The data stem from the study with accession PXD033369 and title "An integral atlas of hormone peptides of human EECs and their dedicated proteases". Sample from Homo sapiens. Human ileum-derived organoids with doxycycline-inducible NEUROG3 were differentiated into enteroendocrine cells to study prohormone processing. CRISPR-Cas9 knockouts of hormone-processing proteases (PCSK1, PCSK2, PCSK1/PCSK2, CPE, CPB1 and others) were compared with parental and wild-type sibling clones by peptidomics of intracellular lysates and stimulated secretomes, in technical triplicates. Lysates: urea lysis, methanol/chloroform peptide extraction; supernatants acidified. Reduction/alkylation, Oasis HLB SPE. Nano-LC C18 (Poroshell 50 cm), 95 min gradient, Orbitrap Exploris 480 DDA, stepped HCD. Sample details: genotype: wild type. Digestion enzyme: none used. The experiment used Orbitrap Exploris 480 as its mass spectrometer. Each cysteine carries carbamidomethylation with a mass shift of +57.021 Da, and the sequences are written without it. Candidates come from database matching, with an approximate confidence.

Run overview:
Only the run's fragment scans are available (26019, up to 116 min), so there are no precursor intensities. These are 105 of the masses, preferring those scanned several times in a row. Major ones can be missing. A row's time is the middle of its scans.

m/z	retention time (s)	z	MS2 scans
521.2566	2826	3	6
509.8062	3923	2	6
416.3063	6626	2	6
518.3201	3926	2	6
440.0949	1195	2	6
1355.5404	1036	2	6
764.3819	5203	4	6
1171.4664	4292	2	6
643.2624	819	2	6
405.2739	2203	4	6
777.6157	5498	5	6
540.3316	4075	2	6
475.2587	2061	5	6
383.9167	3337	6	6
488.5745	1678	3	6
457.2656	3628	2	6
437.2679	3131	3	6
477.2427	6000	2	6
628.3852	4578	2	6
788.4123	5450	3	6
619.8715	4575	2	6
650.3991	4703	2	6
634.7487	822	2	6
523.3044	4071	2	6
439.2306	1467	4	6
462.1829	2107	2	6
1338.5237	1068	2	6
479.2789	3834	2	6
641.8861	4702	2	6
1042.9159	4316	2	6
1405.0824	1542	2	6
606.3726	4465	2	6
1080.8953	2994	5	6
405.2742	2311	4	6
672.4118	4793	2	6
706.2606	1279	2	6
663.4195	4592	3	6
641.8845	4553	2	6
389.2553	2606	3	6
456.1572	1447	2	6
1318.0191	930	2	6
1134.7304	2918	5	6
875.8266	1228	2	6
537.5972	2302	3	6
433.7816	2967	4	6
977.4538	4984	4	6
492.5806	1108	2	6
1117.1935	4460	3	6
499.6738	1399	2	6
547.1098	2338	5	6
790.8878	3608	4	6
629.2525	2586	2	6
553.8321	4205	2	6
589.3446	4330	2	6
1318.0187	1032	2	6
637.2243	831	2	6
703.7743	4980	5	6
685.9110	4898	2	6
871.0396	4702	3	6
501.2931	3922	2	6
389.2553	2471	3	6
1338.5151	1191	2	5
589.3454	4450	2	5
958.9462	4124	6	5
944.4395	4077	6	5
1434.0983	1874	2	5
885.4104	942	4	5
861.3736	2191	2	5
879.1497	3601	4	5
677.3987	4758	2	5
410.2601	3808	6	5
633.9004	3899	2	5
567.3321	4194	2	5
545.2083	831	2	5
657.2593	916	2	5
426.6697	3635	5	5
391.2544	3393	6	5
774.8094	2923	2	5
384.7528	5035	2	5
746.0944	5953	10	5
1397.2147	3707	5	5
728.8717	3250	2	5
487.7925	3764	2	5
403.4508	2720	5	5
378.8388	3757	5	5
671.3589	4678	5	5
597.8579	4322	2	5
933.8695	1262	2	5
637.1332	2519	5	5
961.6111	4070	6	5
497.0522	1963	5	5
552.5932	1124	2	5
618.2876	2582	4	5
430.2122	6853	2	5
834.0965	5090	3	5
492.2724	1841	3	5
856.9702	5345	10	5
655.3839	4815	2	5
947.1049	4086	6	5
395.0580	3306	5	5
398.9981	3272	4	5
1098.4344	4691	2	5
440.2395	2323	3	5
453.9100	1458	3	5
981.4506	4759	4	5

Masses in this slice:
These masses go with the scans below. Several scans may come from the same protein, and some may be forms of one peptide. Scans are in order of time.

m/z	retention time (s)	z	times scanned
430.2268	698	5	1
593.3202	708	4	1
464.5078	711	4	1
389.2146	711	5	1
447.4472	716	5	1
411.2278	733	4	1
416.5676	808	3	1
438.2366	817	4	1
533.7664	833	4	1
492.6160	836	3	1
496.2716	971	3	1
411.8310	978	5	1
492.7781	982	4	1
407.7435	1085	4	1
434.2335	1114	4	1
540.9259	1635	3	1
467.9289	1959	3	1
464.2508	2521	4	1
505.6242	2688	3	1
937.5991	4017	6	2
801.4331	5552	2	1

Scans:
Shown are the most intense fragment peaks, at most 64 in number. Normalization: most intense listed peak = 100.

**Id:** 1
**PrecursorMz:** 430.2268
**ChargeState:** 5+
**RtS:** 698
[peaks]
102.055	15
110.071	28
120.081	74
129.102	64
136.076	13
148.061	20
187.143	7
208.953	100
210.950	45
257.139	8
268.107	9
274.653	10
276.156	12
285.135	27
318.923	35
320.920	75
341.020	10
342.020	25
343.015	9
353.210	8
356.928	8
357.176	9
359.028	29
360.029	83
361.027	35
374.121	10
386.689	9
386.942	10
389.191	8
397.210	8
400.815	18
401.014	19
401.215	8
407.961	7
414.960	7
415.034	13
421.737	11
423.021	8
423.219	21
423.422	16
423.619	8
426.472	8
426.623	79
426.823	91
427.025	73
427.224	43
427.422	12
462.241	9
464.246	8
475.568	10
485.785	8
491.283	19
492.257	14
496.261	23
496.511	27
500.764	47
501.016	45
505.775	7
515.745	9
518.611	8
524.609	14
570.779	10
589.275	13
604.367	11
Call: FHKYSGREGDKHTLSKKE, probability 0.99
Source protein: Protein S100-A6 (S100A6, P06703)
Identified fragments: {"148.06": "y1", "276.16": "y2", "491.28": "y4", "604.37": "y5", "353.21": "y6++", "421.74": "y7++", "485.79": "y8++", "524.61": "y14+++", "400.82": "y17^5", "285.14": "b2", "589.28": "b10++", "257.14": "a2", "426.62": "prec-H2O^5", "426.82": "prec-NH3^5", "102.06": "Imm-E", "110.07": "Imm-H", "120.08": "Imm-F", "136.08": "Imm-Y", "401.01": "y17^5 isotope", "401.22": "y17^5 2nd isotope", "427.03": "prec-NH3^5 isotope", "427.22": "prec-NH3^5 2nd isotope", "427.42": "prec-NH3^5 3rd isotope"}

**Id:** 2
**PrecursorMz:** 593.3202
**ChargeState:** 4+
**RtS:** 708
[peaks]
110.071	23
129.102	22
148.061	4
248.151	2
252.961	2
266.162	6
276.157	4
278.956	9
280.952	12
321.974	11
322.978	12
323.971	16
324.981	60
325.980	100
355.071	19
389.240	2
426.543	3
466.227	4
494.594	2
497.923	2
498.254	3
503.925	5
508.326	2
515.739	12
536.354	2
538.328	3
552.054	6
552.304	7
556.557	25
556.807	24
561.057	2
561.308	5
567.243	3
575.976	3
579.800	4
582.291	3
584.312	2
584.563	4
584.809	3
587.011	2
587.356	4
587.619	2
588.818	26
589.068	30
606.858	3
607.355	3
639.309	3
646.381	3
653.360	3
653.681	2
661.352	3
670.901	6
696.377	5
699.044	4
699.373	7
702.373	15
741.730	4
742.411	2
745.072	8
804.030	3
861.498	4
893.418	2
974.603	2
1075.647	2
Call: HKYSGREGDKHTLSKKELKE, probability 0.99
Source protein: Protein S100-A6 (S100A6, P06703)
Identified fragments: {"148.06": "y1", "276.16": "y2", "389.24": "y3", "646.38": "y5", "861.50": "y7", "974.60": "y8", "1075.65": "y9", "538.33": "y9++", "606.86": "y10++", "670.90": "y11++", "702.37": "y18+++", "745.07": "y19+++", "266.16": "b2", "515.74": "b9++", "466.23": "b12+++", "503.93": "b13+++", "661.35": "b17+++", "699.04": "b18+++", "741.73": "b19+++", "248.15": "b2-H2O", "498.25": "b4-H2O", "639.31": "b11-H2O++", "588.82": "prec-H2O++++", "589.07": "prec-NH3++++", "110.07": "Imm-H", "607.36": "y10++ isotope", "699.37": "b18+++ isotope"}

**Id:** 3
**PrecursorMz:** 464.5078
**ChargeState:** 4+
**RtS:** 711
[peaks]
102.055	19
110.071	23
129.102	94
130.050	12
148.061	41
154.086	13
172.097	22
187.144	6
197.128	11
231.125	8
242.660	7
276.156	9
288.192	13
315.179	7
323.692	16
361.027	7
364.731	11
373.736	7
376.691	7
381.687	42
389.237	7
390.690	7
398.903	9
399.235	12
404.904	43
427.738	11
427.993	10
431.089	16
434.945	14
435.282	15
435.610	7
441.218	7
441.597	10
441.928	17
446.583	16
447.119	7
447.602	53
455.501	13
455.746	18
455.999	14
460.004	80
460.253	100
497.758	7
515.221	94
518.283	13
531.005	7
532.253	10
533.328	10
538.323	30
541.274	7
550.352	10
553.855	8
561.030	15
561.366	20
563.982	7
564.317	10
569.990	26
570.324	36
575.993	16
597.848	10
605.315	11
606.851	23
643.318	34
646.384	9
Relative to scan 2, this peptide measures about 515.25 Da lighter. The peaks in common include that scan's y1, y2, y3, y5, y9++ and y10++. Moved by the same mass, divided by the ion's charge: scan 2's b19+++ to 569.99 (b15+++ here).
Call: GREGDKHTLSKKELKE, probability 0.99
Source protein: Protein S100-A6 (S100A6, P06703)
Identified fragments: {"148.06": "y1", "276.16": "y2", "389.24": "y3", "518.28": "y4", "646.38": "y5", "323.69": "y5++", "538.32": "y9++", "606.85": "y10++", "404.90": "y10+++", "447.60": "y11+++", "515.22": "b5", "643.32": "b6", "390.69": "b7++", "441.22": "b8++", "497.76": "b9++", "541.27": "b10++", "446.58": "b12+++", "569.99": "b15+++", "130.05": "y1-H2O", "597.85": "y10-H2O++", "381.69": "b7-H2O++", "315.18": "a3", "460.00": "prec-H2O++++", "460.25": "prec-NH3++++", "102.06": "Imm-E", "110.07": "Imm-H", "570.32": "b15+++ isotope"}

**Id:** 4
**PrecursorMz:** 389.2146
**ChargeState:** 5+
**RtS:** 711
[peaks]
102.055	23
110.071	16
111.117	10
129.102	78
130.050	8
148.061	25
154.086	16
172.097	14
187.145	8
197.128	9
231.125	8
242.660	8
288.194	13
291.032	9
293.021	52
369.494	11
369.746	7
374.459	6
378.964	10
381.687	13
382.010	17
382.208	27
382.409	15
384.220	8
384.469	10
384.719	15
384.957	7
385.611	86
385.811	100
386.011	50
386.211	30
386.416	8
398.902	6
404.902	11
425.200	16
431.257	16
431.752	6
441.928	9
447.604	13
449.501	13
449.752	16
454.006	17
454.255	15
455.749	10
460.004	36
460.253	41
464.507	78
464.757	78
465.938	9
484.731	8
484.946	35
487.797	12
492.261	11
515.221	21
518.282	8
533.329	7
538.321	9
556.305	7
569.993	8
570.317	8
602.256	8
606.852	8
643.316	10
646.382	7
Relative to scan 3, the neutral mass is about 87.03 Da heavier. Recurring here: that scan's y1, y4, y5, y9++, y10++, y10+++ and y11+++. Shifted by that mass, divided by the ion's charge: scan 3's b5 to 602.26 (b6 here), b8++ to 484.73 (b9++ here).
Call: SGREGDKHTLSKKELKE, probability 0.99
Source protein: Protein S100-A6 (S100A6, P06703)
Identified fragments: {"148.06": "y1", "518.28": "y4", "646.38": "y5", "431.26": "y7++", "487.80": "y8++", "538.32": "y9++", "606.85": "y10++", "404.90": "y10+++", "447.60": "y11+++", "602.26": "b6", "484.73": "b9++", "556.31": "b15+++", "130.05": "y1-H2O", "425.20": "b8-H2O++", "385.61": "prec-H2O^5", "385.81": "prec-NH3^5", "102.06": "Imm-E", "110.07": "Imm-H", "386.01": "prec-NH3^5 isotope", "386.21": "prec-NH3^5 2nd isotope"}

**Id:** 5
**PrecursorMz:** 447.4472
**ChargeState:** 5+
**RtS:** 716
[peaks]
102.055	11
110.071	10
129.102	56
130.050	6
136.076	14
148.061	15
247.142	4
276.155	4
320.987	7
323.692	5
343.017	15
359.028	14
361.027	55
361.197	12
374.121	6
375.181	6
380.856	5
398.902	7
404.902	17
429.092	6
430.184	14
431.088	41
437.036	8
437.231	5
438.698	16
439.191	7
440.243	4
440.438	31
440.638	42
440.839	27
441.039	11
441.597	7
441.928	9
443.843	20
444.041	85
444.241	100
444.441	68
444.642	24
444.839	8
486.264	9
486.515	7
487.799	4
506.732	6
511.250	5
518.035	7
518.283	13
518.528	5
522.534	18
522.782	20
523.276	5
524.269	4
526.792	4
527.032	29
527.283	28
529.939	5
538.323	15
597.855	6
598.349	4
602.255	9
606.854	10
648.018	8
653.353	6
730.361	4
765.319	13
Relative to scan 2, this peptide measures about 137.05 Da lighter. The peaks in common include scan 2's y1, y2, y9++ and y10++. Moved by the same mass, divided by the ion's charge: that scan's b18+++ to 653.35 (b17+++ here).
Call: KYSGREGDKHTLSKKELKE, probability 0.99
Source protein: Protein S100-A6 (S100A6, P06703)
Identified fragments: {"148.06": "y1", "276.16": "y2", "518.28": "y4", "323.69": "y5++", "487.80": "y8++", "538.32": "y9++", "606.85": "y10++", "404.90": "y10+++", "648.02": "y17+++", "511.25": "b9++", "730.36": "b13++", "529.94": "b14+++", "653.35": "b17+++", "130.05": "y1-H2O", "597.86": "y10-H2O++", "438.70": "b8-NH3++", "443.84": "prec-H2O^5", "444.04": "prec-NH3^5", "102.06": "Imm-E", "110.07": "Imm-H", "136.08": "Imm-Y", "444.24": "prec-NH3^5 isotope", "444.44": "prec-NH3^5 2nd isotope", "444.64": "prec-NH3^5 3rd isotope"}

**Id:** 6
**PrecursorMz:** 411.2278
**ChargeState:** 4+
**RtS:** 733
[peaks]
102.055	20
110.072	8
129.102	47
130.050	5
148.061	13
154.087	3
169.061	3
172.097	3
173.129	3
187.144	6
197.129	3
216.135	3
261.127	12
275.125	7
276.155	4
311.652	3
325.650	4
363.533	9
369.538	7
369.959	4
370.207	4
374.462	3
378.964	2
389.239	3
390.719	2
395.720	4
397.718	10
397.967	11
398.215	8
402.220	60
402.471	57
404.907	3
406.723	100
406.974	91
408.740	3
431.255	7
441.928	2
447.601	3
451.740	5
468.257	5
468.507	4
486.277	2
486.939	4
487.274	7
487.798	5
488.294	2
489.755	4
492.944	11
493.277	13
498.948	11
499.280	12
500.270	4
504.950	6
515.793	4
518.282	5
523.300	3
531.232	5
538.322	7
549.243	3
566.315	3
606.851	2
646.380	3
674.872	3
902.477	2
Relative to scan 3, this peptide measures about 213.12 Da lighter. Recurring here: that scan's y2, y3, y4, y5, y9++, y10++, y10+++ and y11+++. Shifted by that mass, divided by the ion's charge: that scan's b15+++ to 498.95 (b13+++ here).
Call: EGDKHTLSKKELKE, probability 0.99
Source protein: Protein S100-A6 (S100A6, P06703)
Identified fragments: {"148.06": "y1", "276.16": "y2", "389.24": "y3", "518.28": "y4", "646.38": "y5", "431.26": "y7++", "487.80": "y8++", "538.32": "y9++", "606.85": "y10++", "404.91": "y10+++", "447.60": "y11+++", "504.95": "y13+++", "378.96": "y13++++", "498.95": "b13+++", "130.05": "y1-H2O", "500.27": "y4-H2O", "169.06": "b2-H2O", "549.24": "b5-H2O", "275.13": "b5-H2O++", "325.65": "b6-H2O++", "489.76": "b9-H2O++", "674.87": "b12-H2O++", "102.06": "a1", "406.72": "prec-H2O++++", "216.14": "int(SK)", "110.07": "Imm-H", "406.97": "prec-H2O++++ isotope", "499.28": "b13+++ isotope"}

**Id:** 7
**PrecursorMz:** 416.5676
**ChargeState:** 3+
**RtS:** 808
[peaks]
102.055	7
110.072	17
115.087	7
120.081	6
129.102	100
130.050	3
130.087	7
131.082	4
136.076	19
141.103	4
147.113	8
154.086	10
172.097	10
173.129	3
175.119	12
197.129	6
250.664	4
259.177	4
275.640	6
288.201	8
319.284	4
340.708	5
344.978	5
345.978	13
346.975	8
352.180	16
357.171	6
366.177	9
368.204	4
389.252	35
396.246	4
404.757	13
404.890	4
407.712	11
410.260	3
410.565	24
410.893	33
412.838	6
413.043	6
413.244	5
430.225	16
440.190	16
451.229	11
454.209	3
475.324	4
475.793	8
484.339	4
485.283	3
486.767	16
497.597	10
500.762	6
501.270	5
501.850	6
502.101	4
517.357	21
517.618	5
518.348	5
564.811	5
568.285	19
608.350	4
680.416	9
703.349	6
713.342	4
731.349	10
Call: [Gln->pyro-Glu]-QGRDKYKTLR, probability 0.99
Source protein: Ezrin (EZR, P15311)
Identified fragments: {"175.12": "y1", "288.20": "y2", "389.25": "y3", "259.18": "y4++", "680.42": "y5", "340.71": "y5++", "404.76": "y6++", "440.19": "b4", "568.29": "b5", "731.35": "b6", "366.18": "b6++", "430.23": "b7++", "250.66": "y4-NH3++", "396.25": "y6-NH3++", "275.64": "b5-H2O++", "713.34": "b6-H2O", "357.17": "b6-H2O++", "703.35": "a6", "410.57": "prec-H2O+++", "410.89": "prec-NH3+++", "136.08": "Imm-Y"}

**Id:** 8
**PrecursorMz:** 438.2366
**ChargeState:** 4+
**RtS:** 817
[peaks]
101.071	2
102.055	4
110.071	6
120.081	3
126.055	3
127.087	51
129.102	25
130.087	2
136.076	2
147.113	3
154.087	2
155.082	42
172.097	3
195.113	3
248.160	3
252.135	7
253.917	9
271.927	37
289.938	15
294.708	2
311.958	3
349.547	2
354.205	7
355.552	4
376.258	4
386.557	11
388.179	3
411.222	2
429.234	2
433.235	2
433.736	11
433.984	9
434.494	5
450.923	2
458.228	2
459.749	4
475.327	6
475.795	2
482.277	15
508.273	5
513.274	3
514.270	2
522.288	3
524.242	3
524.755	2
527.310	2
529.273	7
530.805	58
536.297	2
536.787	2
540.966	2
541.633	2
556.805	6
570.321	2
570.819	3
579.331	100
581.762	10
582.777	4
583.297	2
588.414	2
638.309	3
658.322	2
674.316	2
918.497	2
Call: [Gln->pyro-Glu]-QHRAKEAQDDLVKTK, probability 0.90
Source protein: Ezrin (EZR, P15311)
Identified fragments: {"147.11": "y1", "248.16": "y2", "376.26": "y3", "475.33": "y4", "588.41": "y5", "294.71": "y5++", "524.24": "b9++", "581.76": "b10++", "388.18": "b10+++", "638.31": "b11++", "129.10": "y1-H2O", "130.09": "y1-NH3", "458.23": "b4-H2O", "433.74": "prec-H2O++++", "433.98": "prec-NH3++++", "101.07": "Imm-Q", "102.06": "Imm-E", "110.07": "Imm-H"}

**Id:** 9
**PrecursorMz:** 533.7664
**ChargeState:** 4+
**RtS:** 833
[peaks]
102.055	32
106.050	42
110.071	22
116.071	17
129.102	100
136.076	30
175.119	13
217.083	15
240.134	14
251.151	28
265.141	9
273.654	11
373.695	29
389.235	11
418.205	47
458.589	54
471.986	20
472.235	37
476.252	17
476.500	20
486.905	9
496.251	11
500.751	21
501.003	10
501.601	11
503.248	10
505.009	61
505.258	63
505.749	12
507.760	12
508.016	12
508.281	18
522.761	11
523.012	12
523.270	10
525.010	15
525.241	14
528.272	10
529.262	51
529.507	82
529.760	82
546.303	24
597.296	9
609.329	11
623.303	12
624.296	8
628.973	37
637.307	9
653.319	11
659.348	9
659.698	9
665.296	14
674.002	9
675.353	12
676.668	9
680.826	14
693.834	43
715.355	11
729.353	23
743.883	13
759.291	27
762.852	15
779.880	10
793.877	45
Call: DDRNEEKRITEAEKNER, probability 0.90
Source protein: Ezrin (EZR, P15311)
Identified fragments: {"175.12": "y1", "418.21": "y3", "546.30": "y4", "273.65": "y4++", "373.70": "y6++", "458.59": "y11+++", "501.60": "y12+++", "476.25": "y15++++", "505.01": "y16++++", "759.29": "b6", "693.83": "b11++", "729.35": "b12++", "793.88": "b13++", "653.32": "b16+++", "265.14": "y4-NH3++", "529.26": "prec-H2O++++", "529.51": "prec-NH3++++", "102.06": "Imm-E", "476.50": "y15++++ isotope", "505.26": "y16++++ isotope", "529.76": "prec-NH3++++ isotope"}

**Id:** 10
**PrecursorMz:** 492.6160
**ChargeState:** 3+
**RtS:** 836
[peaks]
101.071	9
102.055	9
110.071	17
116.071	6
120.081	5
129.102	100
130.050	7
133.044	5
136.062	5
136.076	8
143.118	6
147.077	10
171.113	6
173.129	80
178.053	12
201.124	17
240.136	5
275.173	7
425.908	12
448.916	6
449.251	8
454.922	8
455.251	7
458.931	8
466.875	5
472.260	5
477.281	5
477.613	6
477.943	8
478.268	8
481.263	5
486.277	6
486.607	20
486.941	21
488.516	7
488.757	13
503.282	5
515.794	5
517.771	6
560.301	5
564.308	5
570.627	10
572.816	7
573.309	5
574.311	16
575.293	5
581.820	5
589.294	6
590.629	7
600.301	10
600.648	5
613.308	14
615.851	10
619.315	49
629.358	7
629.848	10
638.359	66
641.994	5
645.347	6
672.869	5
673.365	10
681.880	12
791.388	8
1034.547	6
Call: TVKIKCDKEKNL, probability 0.99
Source protein: Endoplasmin (HSP90B1, P14625)
Identified fragments: {"503.28": "y4", "517.77": "y8++", "574.31": "y9++", "638.36": "y10++", "425.91": "y10+++", "458.93": "y11+++", "201.12": "b2", "615.85": "b10++", "672.87": "b11++", "629.36": "y10-H2O++", "629.85": "y10-NH3++", "478.27": "b8-H2O++", "173.13": "a2", "486.61": "prec-H2O+++", "486.94": "prec-NH3+++", "102.06": "Imm-E", "133.04": "Imm-C(cam)"}

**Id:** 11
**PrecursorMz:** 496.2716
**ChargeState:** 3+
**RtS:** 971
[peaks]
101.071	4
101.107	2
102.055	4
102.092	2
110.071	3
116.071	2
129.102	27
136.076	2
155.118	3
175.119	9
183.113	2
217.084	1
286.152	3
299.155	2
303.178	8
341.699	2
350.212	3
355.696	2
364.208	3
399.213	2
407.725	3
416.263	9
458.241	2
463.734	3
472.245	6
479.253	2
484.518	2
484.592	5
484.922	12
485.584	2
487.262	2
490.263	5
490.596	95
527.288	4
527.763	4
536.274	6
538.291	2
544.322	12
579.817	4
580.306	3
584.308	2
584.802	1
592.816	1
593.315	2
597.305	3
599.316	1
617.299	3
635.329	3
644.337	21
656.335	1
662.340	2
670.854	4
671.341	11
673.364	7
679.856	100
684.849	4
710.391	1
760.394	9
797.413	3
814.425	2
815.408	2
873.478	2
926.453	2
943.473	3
Call: KAERELSEQIQR, probability 0.99
Source protein: Ezrin (EZR, P15311)
Identified fragments: {"175.12": "y1", "303.18": "y2", "416.26": "y3", "544.32": "y4", "673.36": "y5", "760.39": "y6", "873.48": "y7", "579.82": "y9++", "644.34": "y10++", "679.86": "y11++", "364.21": "b6++", "407.73": "b7++", "943.47": "b8", "472.25": "b8++", "536.27": "b9++", "592.82": "b10++", "286.15": "y2-NH3", "527.29": "y4-NH3", "656.34": "y5-NH3", "635.33": "y10-H2O++", "670.85": "y11-H2O++", "671.34": "y11-NH3++", "183.11": "b2-NH3", "597.31": "b5-NH3", "299.16": "b5-NH3++", "710.39": "b6-NH3", "355.70": "b6-NH3++", "797.41": "b7-NH3", "399.21": "b7-NH3++", "926.45": "b8-NH3", "463.73": "b8-NH3++", "527.76": "b9-NH3++", "584.31": "b10-NH3++", "101.11": "a1", "490.26": "prec-H2O+++", "490.60": "prec-NH3+++", "217.08": "int(SE)", "101.07": "Imm-Q", "102.06": "Imm-E", "593.32": "b10++ isotope"}

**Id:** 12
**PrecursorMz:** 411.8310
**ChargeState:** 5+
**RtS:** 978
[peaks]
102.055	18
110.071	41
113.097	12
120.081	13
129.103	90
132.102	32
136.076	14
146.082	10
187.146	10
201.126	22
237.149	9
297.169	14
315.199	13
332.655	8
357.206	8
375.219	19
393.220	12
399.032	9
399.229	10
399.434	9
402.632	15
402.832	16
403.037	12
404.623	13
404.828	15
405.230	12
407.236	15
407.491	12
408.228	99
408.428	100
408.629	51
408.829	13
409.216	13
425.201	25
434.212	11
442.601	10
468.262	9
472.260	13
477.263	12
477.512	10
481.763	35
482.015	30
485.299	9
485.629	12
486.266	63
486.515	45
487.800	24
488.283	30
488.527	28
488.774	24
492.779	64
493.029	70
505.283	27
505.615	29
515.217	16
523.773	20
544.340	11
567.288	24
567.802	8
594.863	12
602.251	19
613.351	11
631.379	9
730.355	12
Against scan 4, the neutral mass is about 113.08 Da heavier. Shared peaks include that scan's b6. Shifted by that mass, divided by the ion's charge: that scan's y4 to 631.38 (y5 here), y7++ to 487.80 (y8++ here), y8++ to 544.34 (y9++ here), y9++ to 594.86 (y10++ here), y10+++ to 442.60 (y11+++ here).
Call: SGREGDKHTLSKKELKEL, probability 0.90
Source protein: Protein S100-A6 (S100A6, P06703)
Identified fragments: {"132.10": "y1", "631.38": "y5", "487.80": "y8++", "544.34": "y9++", "594.86": "y10++", "442.60": "y11+++", "485.30": "y12+++", "602.25": "b6", "730.36": "b7", "434.21": "b8++", "613.35": "y5-H2O", "425.20": "b8-H2O++", "408.23": "prec-H2O^5", "408.43": "prec-NH3^5", "102.06": "Imm-E", "110.07": "Imm-H", "408.63": "prec-NH3^5 isotope", "408.83": "prec-NH3^5 2nd isotope"}

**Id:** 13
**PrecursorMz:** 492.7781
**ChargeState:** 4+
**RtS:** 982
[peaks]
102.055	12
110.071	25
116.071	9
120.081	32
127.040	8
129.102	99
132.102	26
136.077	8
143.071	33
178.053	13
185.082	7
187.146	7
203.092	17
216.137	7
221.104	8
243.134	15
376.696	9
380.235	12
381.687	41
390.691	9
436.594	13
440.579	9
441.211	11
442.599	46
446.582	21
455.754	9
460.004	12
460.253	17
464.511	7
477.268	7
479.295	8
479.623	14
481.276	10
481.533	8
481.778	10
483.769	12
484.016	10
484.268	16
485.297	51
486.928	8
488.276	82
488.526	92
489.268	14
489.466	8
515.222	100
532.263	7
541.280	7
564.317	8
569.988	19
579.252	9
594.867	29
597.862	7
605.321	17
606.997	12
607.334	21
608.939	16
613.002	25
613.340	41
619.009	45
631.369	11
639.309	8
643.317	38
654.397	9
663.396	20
Against scan 12, this peptide measures about 87.04 Da lighter. Recurring here: that scan's y1, y5, y10++, y11+++ and y12+++. Shifted by that mass, divided by the ion's charge: that scan's b6 to 515.22 (b5 here), b7 to 643.32 (b6 here), b8++ to 390.69 (b7++ here).
Call: GREGDKHTLSKKELKEL, probability 0.99
Source protein: Protein S100-A6 (S100A6, P06703)
Identified fragments: {"132.10": "y1", "631.37": "y5", "380.24": "y6++", "594.87": "y10++", "663.40": "y11++", "442.60": "y11+++", "485.30": "y12+++", "515.22": "b5", "643.32": "b6", "390.69": "b7++", "441.21": "b8++", "541.28": "b10++", "605.32": "b11++", "446.58": "b12+++", "569.99": "b15+++", "613.00": "b16+++", "243.13": "y2-H2O", "381.69": "b7-H2O++", "532.26": "b10-H2O++", "488.28": "prec-H2O++++", "488.53": "prec-NH3++++", "216.14": "int(SK)", "102.06": "Imm-E", "110.07": "Imm-H", "613.34": "b16+++ isotope"}

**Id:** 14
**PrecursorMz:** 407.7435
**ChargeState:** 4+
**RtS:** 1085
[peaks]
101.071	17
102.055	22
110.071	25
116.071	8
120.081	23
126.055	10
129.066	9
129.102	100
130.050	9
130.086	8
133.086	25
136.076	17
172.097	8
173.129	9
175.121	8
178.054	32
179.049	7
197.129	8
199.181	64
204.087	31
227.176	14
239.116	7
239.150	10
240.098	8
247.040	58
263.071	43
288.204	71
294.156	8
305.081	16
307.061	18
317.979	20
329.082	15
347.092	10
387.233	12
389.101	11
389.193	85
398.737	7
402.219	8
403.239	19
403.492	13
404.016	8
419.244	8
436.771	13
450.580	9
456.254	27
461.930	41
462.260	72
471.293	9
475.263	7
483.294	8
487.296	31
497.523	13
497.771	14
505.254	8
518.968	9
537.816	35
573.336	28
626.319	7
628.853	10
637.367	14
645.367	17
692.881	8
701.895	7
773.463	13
Call: LIQQATTVKNKDIR, probability 0.99
Source protein: Large ribosomal subunit protein uL6 (RPL9, P32969)
Identified fragments: {"175.12": "y1", "288.20": "y2", "645.37": "y5", "773.46": "y6", "387.23": "y6++", "436.77": "y7++", "487.30": "y8++", "537.82": "y9++", "573.34": "y10++", "637.37": "y11++", "227.18": "b2", "483.29": "b4", "628.85": "y11-NH3++", "692.88": "y12-NH3++", "199.18": "a2", "403.24": "prec-H2O++++", "403.49": "prec-NH3++++", "101.07": "Imm-Q"}

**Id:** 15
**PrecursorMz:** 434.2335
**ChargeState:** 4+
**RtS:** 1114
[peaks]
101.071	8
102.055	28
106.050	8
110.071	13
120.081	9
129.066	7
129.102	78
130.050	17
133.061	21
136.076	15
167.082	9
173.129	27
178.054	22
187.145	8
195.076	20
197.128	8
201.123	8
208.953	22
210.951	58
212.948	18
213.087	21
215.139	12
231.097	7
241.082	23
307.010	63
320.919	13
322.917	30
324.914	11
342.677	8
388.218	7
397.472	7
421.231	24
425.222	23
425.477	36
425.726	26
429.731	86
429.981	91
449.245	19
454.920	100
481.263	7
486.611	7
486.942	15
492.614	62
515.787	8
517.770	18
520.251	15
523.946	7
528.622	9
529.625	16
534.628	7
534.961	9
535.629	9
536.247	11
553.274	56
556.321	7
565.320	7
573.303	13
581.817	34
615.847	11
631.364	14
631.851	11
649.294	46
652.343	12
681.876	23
Call: EELTVKIKCDKEKN, probability 0.99
Source protein: Endoplasmin (HSP90B1, P14625)
Identified fragments: {"133.06": "y1", "517.77": "y8++", "581.82": "y9++", "388.22": "y9+++", "681.88": "y11++", "454.92": "y11+++", "492.61": "y12+++", "535.63": "y13+++", "534.63": "b13+++", "573.30": "y9-NH3++", "241.08": "b2-H2O", "102.06": "a1", "231.10": "a2", "429.73": "prec-H2O++++", "429.98": "prec-NH3++++", "534.96": "b13+++ isotope"}

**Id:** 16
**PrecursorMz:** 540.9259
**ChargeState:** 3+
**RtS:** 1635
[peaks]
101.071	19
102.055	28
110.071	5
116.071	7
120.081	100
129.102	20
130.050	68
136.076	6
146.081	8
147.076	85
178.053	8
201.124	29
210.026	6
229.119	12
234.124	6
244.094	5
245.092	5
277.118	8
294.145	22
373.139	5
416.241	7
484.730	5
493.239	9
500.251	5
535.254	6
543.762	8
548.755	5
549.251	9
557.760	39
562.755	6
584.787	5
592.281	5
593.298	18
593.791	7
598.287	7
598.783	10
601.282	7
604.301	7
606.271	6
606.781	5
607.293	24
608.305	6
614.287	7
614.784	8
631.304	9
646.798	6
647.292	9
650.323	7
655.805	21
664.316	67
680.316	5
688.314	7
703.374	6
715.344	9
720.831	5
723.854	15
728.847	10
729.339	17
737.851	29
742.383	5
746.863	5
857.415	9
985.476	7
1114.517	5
Call: DLDRNKDQEVNFQ, probability 0.99
Source protein: Protein S100-A6 (S100A6, P06703)
Identified fragments: {"147.08": "y1", "294.15": "y2", "229.12": "b2", "500.25": "b4", "614.29": "b5", "742.38": "b6", "857.42": "b7", "985.48": "b8", "493.24": "b8++", "1114.52": "b9", "557.76": "b9++", "607.29": "b10++", "664.32": "b11++", "737.85": "b12++", "130.05": "y1-NH3", "277.12": "y2-NH3", "688.31": "y11-NH3++", "484.73": "b8-NH3++", "548.76": "b9-H2O++", "549.25": "b9-NH3++", "598.29": "b10-H2O++", "598.78": "b10-NH3++", "655.81": "b11-NH3++", "728.85": "b12-H2O++", "729.34": "b12-NH3++", "201.12": "a2", "535.25": "prec-NH3+++", "244.09": "int(DQ)", "373.14": "int(DQE)", "101.07": "Imm-Q", "102.06": "Imm-E", "120.08": "Imm-F"}

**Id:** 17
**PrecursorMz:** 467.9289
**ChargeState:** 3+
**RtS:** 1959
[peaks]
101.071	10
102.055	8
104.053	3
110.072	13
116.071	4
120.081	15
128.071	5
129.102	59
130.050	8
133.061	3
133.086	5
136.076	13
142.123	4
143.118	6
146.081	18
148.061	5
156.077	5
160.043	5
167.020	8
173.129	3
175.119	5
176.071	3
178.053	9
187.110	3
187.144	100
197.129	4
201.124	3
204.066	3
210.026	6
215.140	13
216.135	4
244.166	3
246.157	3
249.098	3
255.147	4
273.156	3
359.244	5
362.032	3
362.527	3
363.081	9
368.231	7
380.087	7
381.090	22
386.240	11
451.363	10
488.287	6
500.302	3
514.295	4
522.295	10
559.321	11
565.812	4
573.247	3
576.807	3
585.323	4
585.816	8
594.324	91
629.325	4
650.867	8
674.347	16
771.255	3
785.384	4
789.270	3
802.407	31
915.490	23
Call: TIGSKLQDAEIAR, probability 0.99
Source protein: Protein S100-A6 (S100A6, P06703)
Identified fragments: {"175.12": "y1", "246.16": "y2", "359.24": "y3", "488.29": "y4", "559.32": "y5", "674.35": "y6", "802.41": "y7", "915.49": "y8", "522.30": "y9++", "565.81": "y10++", "594.32": "y11++", "650.87": "y12++", "215.14": "b2", "785.38": "y7-NH3", "585.32": "y11-H2O++", "585.82": "y11-NH3++", "197.13": "b2-H2O", "187.14": "a2", "244.17": "a3", "216.14": "int(SK)", "255.15": "int(GSK-H2O)", "273.16": "int(GSK)", "386.24": "int(IGSK)", "101.07": "Imm-Q", "102.06": "Imm-E"}

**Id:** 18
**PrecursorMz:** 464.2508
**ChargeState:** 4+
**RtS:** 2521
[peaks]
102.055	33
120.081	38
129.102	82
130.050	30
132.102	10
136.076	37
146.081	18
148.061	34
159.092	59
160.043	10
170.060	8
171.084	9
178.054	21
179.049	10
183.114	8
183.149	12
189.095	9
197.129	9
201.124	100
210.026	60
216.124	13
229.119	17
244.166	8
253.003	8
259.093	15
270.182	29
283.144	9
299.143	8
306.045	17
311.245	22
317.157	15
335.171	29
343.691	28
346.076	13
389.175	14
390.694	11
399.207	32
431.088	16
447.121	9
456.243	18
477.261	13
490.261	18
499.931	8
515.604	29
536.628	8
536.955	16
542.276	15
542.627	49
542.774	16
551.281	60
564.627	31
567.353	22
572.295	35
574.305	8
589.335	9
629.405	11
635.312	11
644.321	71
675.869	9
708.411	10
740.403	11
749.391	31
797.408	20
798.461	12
Call: DIKPIWQRPSKEVEE, probability 0.90
Source protein: Endoplasmin (HSP90B1, P14625)
Identified fragments: {"148.06": "y1", "317.16": "y5++", "551.28": "y9++", "644.32": "y10++", "749.39": "y12++", "499.93": "y12+++", "542.63": "y13+++", "229.12": "b2", "567.35": "b5", "130.05": "y1-H2O", "259.09": "y2-H2O", "542.28": "y9-H2O++", "542.77": "y9-NH3++", "635.31": "y10-H2O++", "201.12": "a2", "102.06": "Imm-E", "159.09": "Imm-W"}

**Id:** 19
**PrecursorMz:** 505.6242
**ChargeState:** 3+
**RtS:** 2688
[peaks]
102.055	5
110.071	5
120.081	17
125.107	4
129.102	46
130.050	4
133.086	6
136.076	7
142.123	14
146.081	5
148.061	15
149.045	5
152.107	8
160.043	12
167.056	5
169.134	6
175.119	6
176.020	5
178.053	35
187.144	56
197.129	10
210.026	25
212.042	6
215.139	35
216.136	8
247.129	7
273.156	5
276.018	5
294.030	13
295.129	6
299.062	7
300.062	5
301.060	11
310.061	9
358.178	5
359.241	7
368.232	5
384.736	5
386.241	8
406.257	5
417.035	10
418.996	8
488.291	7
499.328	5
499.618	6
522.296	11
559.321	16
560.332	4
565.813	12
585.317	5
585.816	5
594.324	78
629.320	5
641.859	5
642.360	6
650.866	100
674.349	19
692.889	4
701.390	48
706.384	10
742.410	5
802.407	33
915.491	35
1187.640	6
Relative to scan 17, the neutral mass is about 113.09 Da heavier. Recurring here: that scan's y5, y6, y7, y8, y9++, y10++, y11++ and y12++.
Call: LTIGSKLQDAEIAR, probability 0.99
Source protein: Protein S100-A6 (S100A6, P06703)
Identified fragments: {"175.12": "y1", "359.24": "y3", "559.32": "y5", "674.35": "y6", "802.41": "y7", "915.49": "y8", "522.30": "y9++", "565.81": "y10++", "1187.64": "y11", "594.32": "y11++", "650.87": "y12++", "701.39": "y13++", "215.14": "b2", "585.32": "y11-H2O++", "585.82": "y11-NH3++", "641.86": "y12-H2O++", "197.13": "b2-H2O", "187.14": "a2", "499.62": "prec-H2O+++", "216.14": "int(SK)", "273.16": "int(GSK)", "386.24": "int(IGSK)", "102.06": "Imm-E", "642.36": "y12-H2O++ isotope"}

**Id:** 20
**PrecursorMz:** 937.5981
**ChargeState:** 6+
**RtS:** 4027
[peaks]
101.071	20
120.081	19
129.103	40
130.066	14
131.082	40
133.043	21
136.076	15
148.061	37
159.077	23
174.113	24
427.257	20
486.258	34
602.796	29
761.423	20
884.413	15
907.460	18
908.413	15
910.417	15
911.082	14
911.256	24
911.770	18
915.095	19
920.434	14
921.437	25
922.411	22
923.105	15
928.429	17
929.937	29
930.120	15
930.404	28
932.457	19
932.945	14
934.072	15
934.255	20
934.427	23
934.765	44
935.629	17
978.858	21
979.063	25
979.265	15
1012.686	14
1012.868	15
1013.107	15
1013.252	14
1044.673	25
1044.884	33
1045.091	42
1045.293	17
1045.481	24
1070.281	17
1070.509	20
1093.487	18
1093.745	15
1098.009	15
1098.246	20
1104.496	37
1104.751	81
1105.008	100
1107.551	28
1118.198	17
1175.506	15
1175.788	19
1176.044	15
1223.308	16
Call: no peptide assigned

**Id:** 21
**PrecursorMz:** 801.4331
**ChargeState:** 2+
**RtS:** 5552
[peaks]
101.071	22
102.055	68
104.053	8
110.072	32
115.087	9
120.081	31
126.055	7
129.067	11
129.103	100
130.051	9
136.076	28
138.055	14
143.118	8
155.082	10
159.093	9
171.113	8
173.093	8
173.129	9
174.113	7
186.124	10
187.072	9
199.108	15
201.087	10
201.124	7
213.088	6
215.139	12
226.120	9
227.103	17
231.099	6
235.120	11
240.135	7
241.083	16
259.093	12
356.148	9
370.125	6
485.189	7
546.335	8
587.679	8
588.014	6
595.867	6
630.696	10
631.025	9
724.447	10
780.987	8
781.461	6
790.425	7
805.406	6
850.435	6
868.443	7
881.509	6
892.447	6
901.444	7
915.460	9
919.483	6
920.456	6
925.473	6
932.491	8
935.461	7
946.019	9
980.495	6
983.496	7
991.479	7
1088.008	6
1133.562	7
Call: no reliable match

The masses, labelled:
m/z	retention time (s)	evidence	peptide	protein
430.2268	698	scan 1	FHKYSGREGDKHTLSKKE	S100A6
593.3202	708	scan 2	HKYSGREGDKHTLSKKELKE	S100A6
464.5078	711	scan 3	GREGDKHTLSKKELKE	S100A6
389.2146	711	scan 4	SGREGDKHTLSKKELKE	S100A6
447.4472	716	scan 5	KYSGREGDKHTLSKKELKE	S100A6
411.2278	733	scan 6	EGDKHTLSKKELKE	S100A6
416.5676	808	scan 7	[Gln->pyro-Glu]-QGRDKYKTLR	EZR
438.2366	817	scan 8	[Gln->pyro-Glu]-QHRAKEAQDDLVKTK	EZR
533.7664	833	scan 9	DDRNEEKRITEAEKNER	EZR
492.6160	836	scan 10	TVKIKCDKEKNL	HSP90B1
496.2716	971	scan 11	KAERELSEQIQR	EZR
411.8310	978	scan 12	SGREGDKHTLSKKELKEL	S100A6
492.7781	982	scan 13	GREGDKHTLSKKELKEL	S100A6
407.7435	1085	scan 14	LIQQATTVKNKDIR	RPL9
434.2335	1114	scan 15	EELTVKIKCDKEKN	HSP90B1
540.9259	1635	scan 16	DLDRNKDQEVNFQ	S100A6
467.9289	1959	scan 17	TIGSKLQDAEIAR	S100A6
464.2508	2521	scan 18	DIKPIWQRPSKEVEE	HSP90B1
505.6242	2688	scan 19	LTIGSKLQDAEIAR	S100A6
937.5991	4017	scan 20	unlabelled	-
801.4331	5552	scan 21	unlabelled	-

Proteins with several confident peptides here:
- Scans 1, 2, 3, 4, 5, 6, 12, 13, 16, 17 and 19: 11 peptides of Protein S100-A6 (S100A6, P06703). These scans cover residues 16-37, 42-55 and 59-71 of its 90 residues.
- Scans 7, 8, 9 and 11: 4 peptides of Ezrin (EZR, P15311). These scans cover residues 360-371, 446-460, 510-526 and 560-569 of its 586 residues.
- Scans 10, 15 and 18: 3 peptides of Endoplasmin (HSP90B1, P14625). These scans cover residues 130-144 and 338-352 of its 803 residues.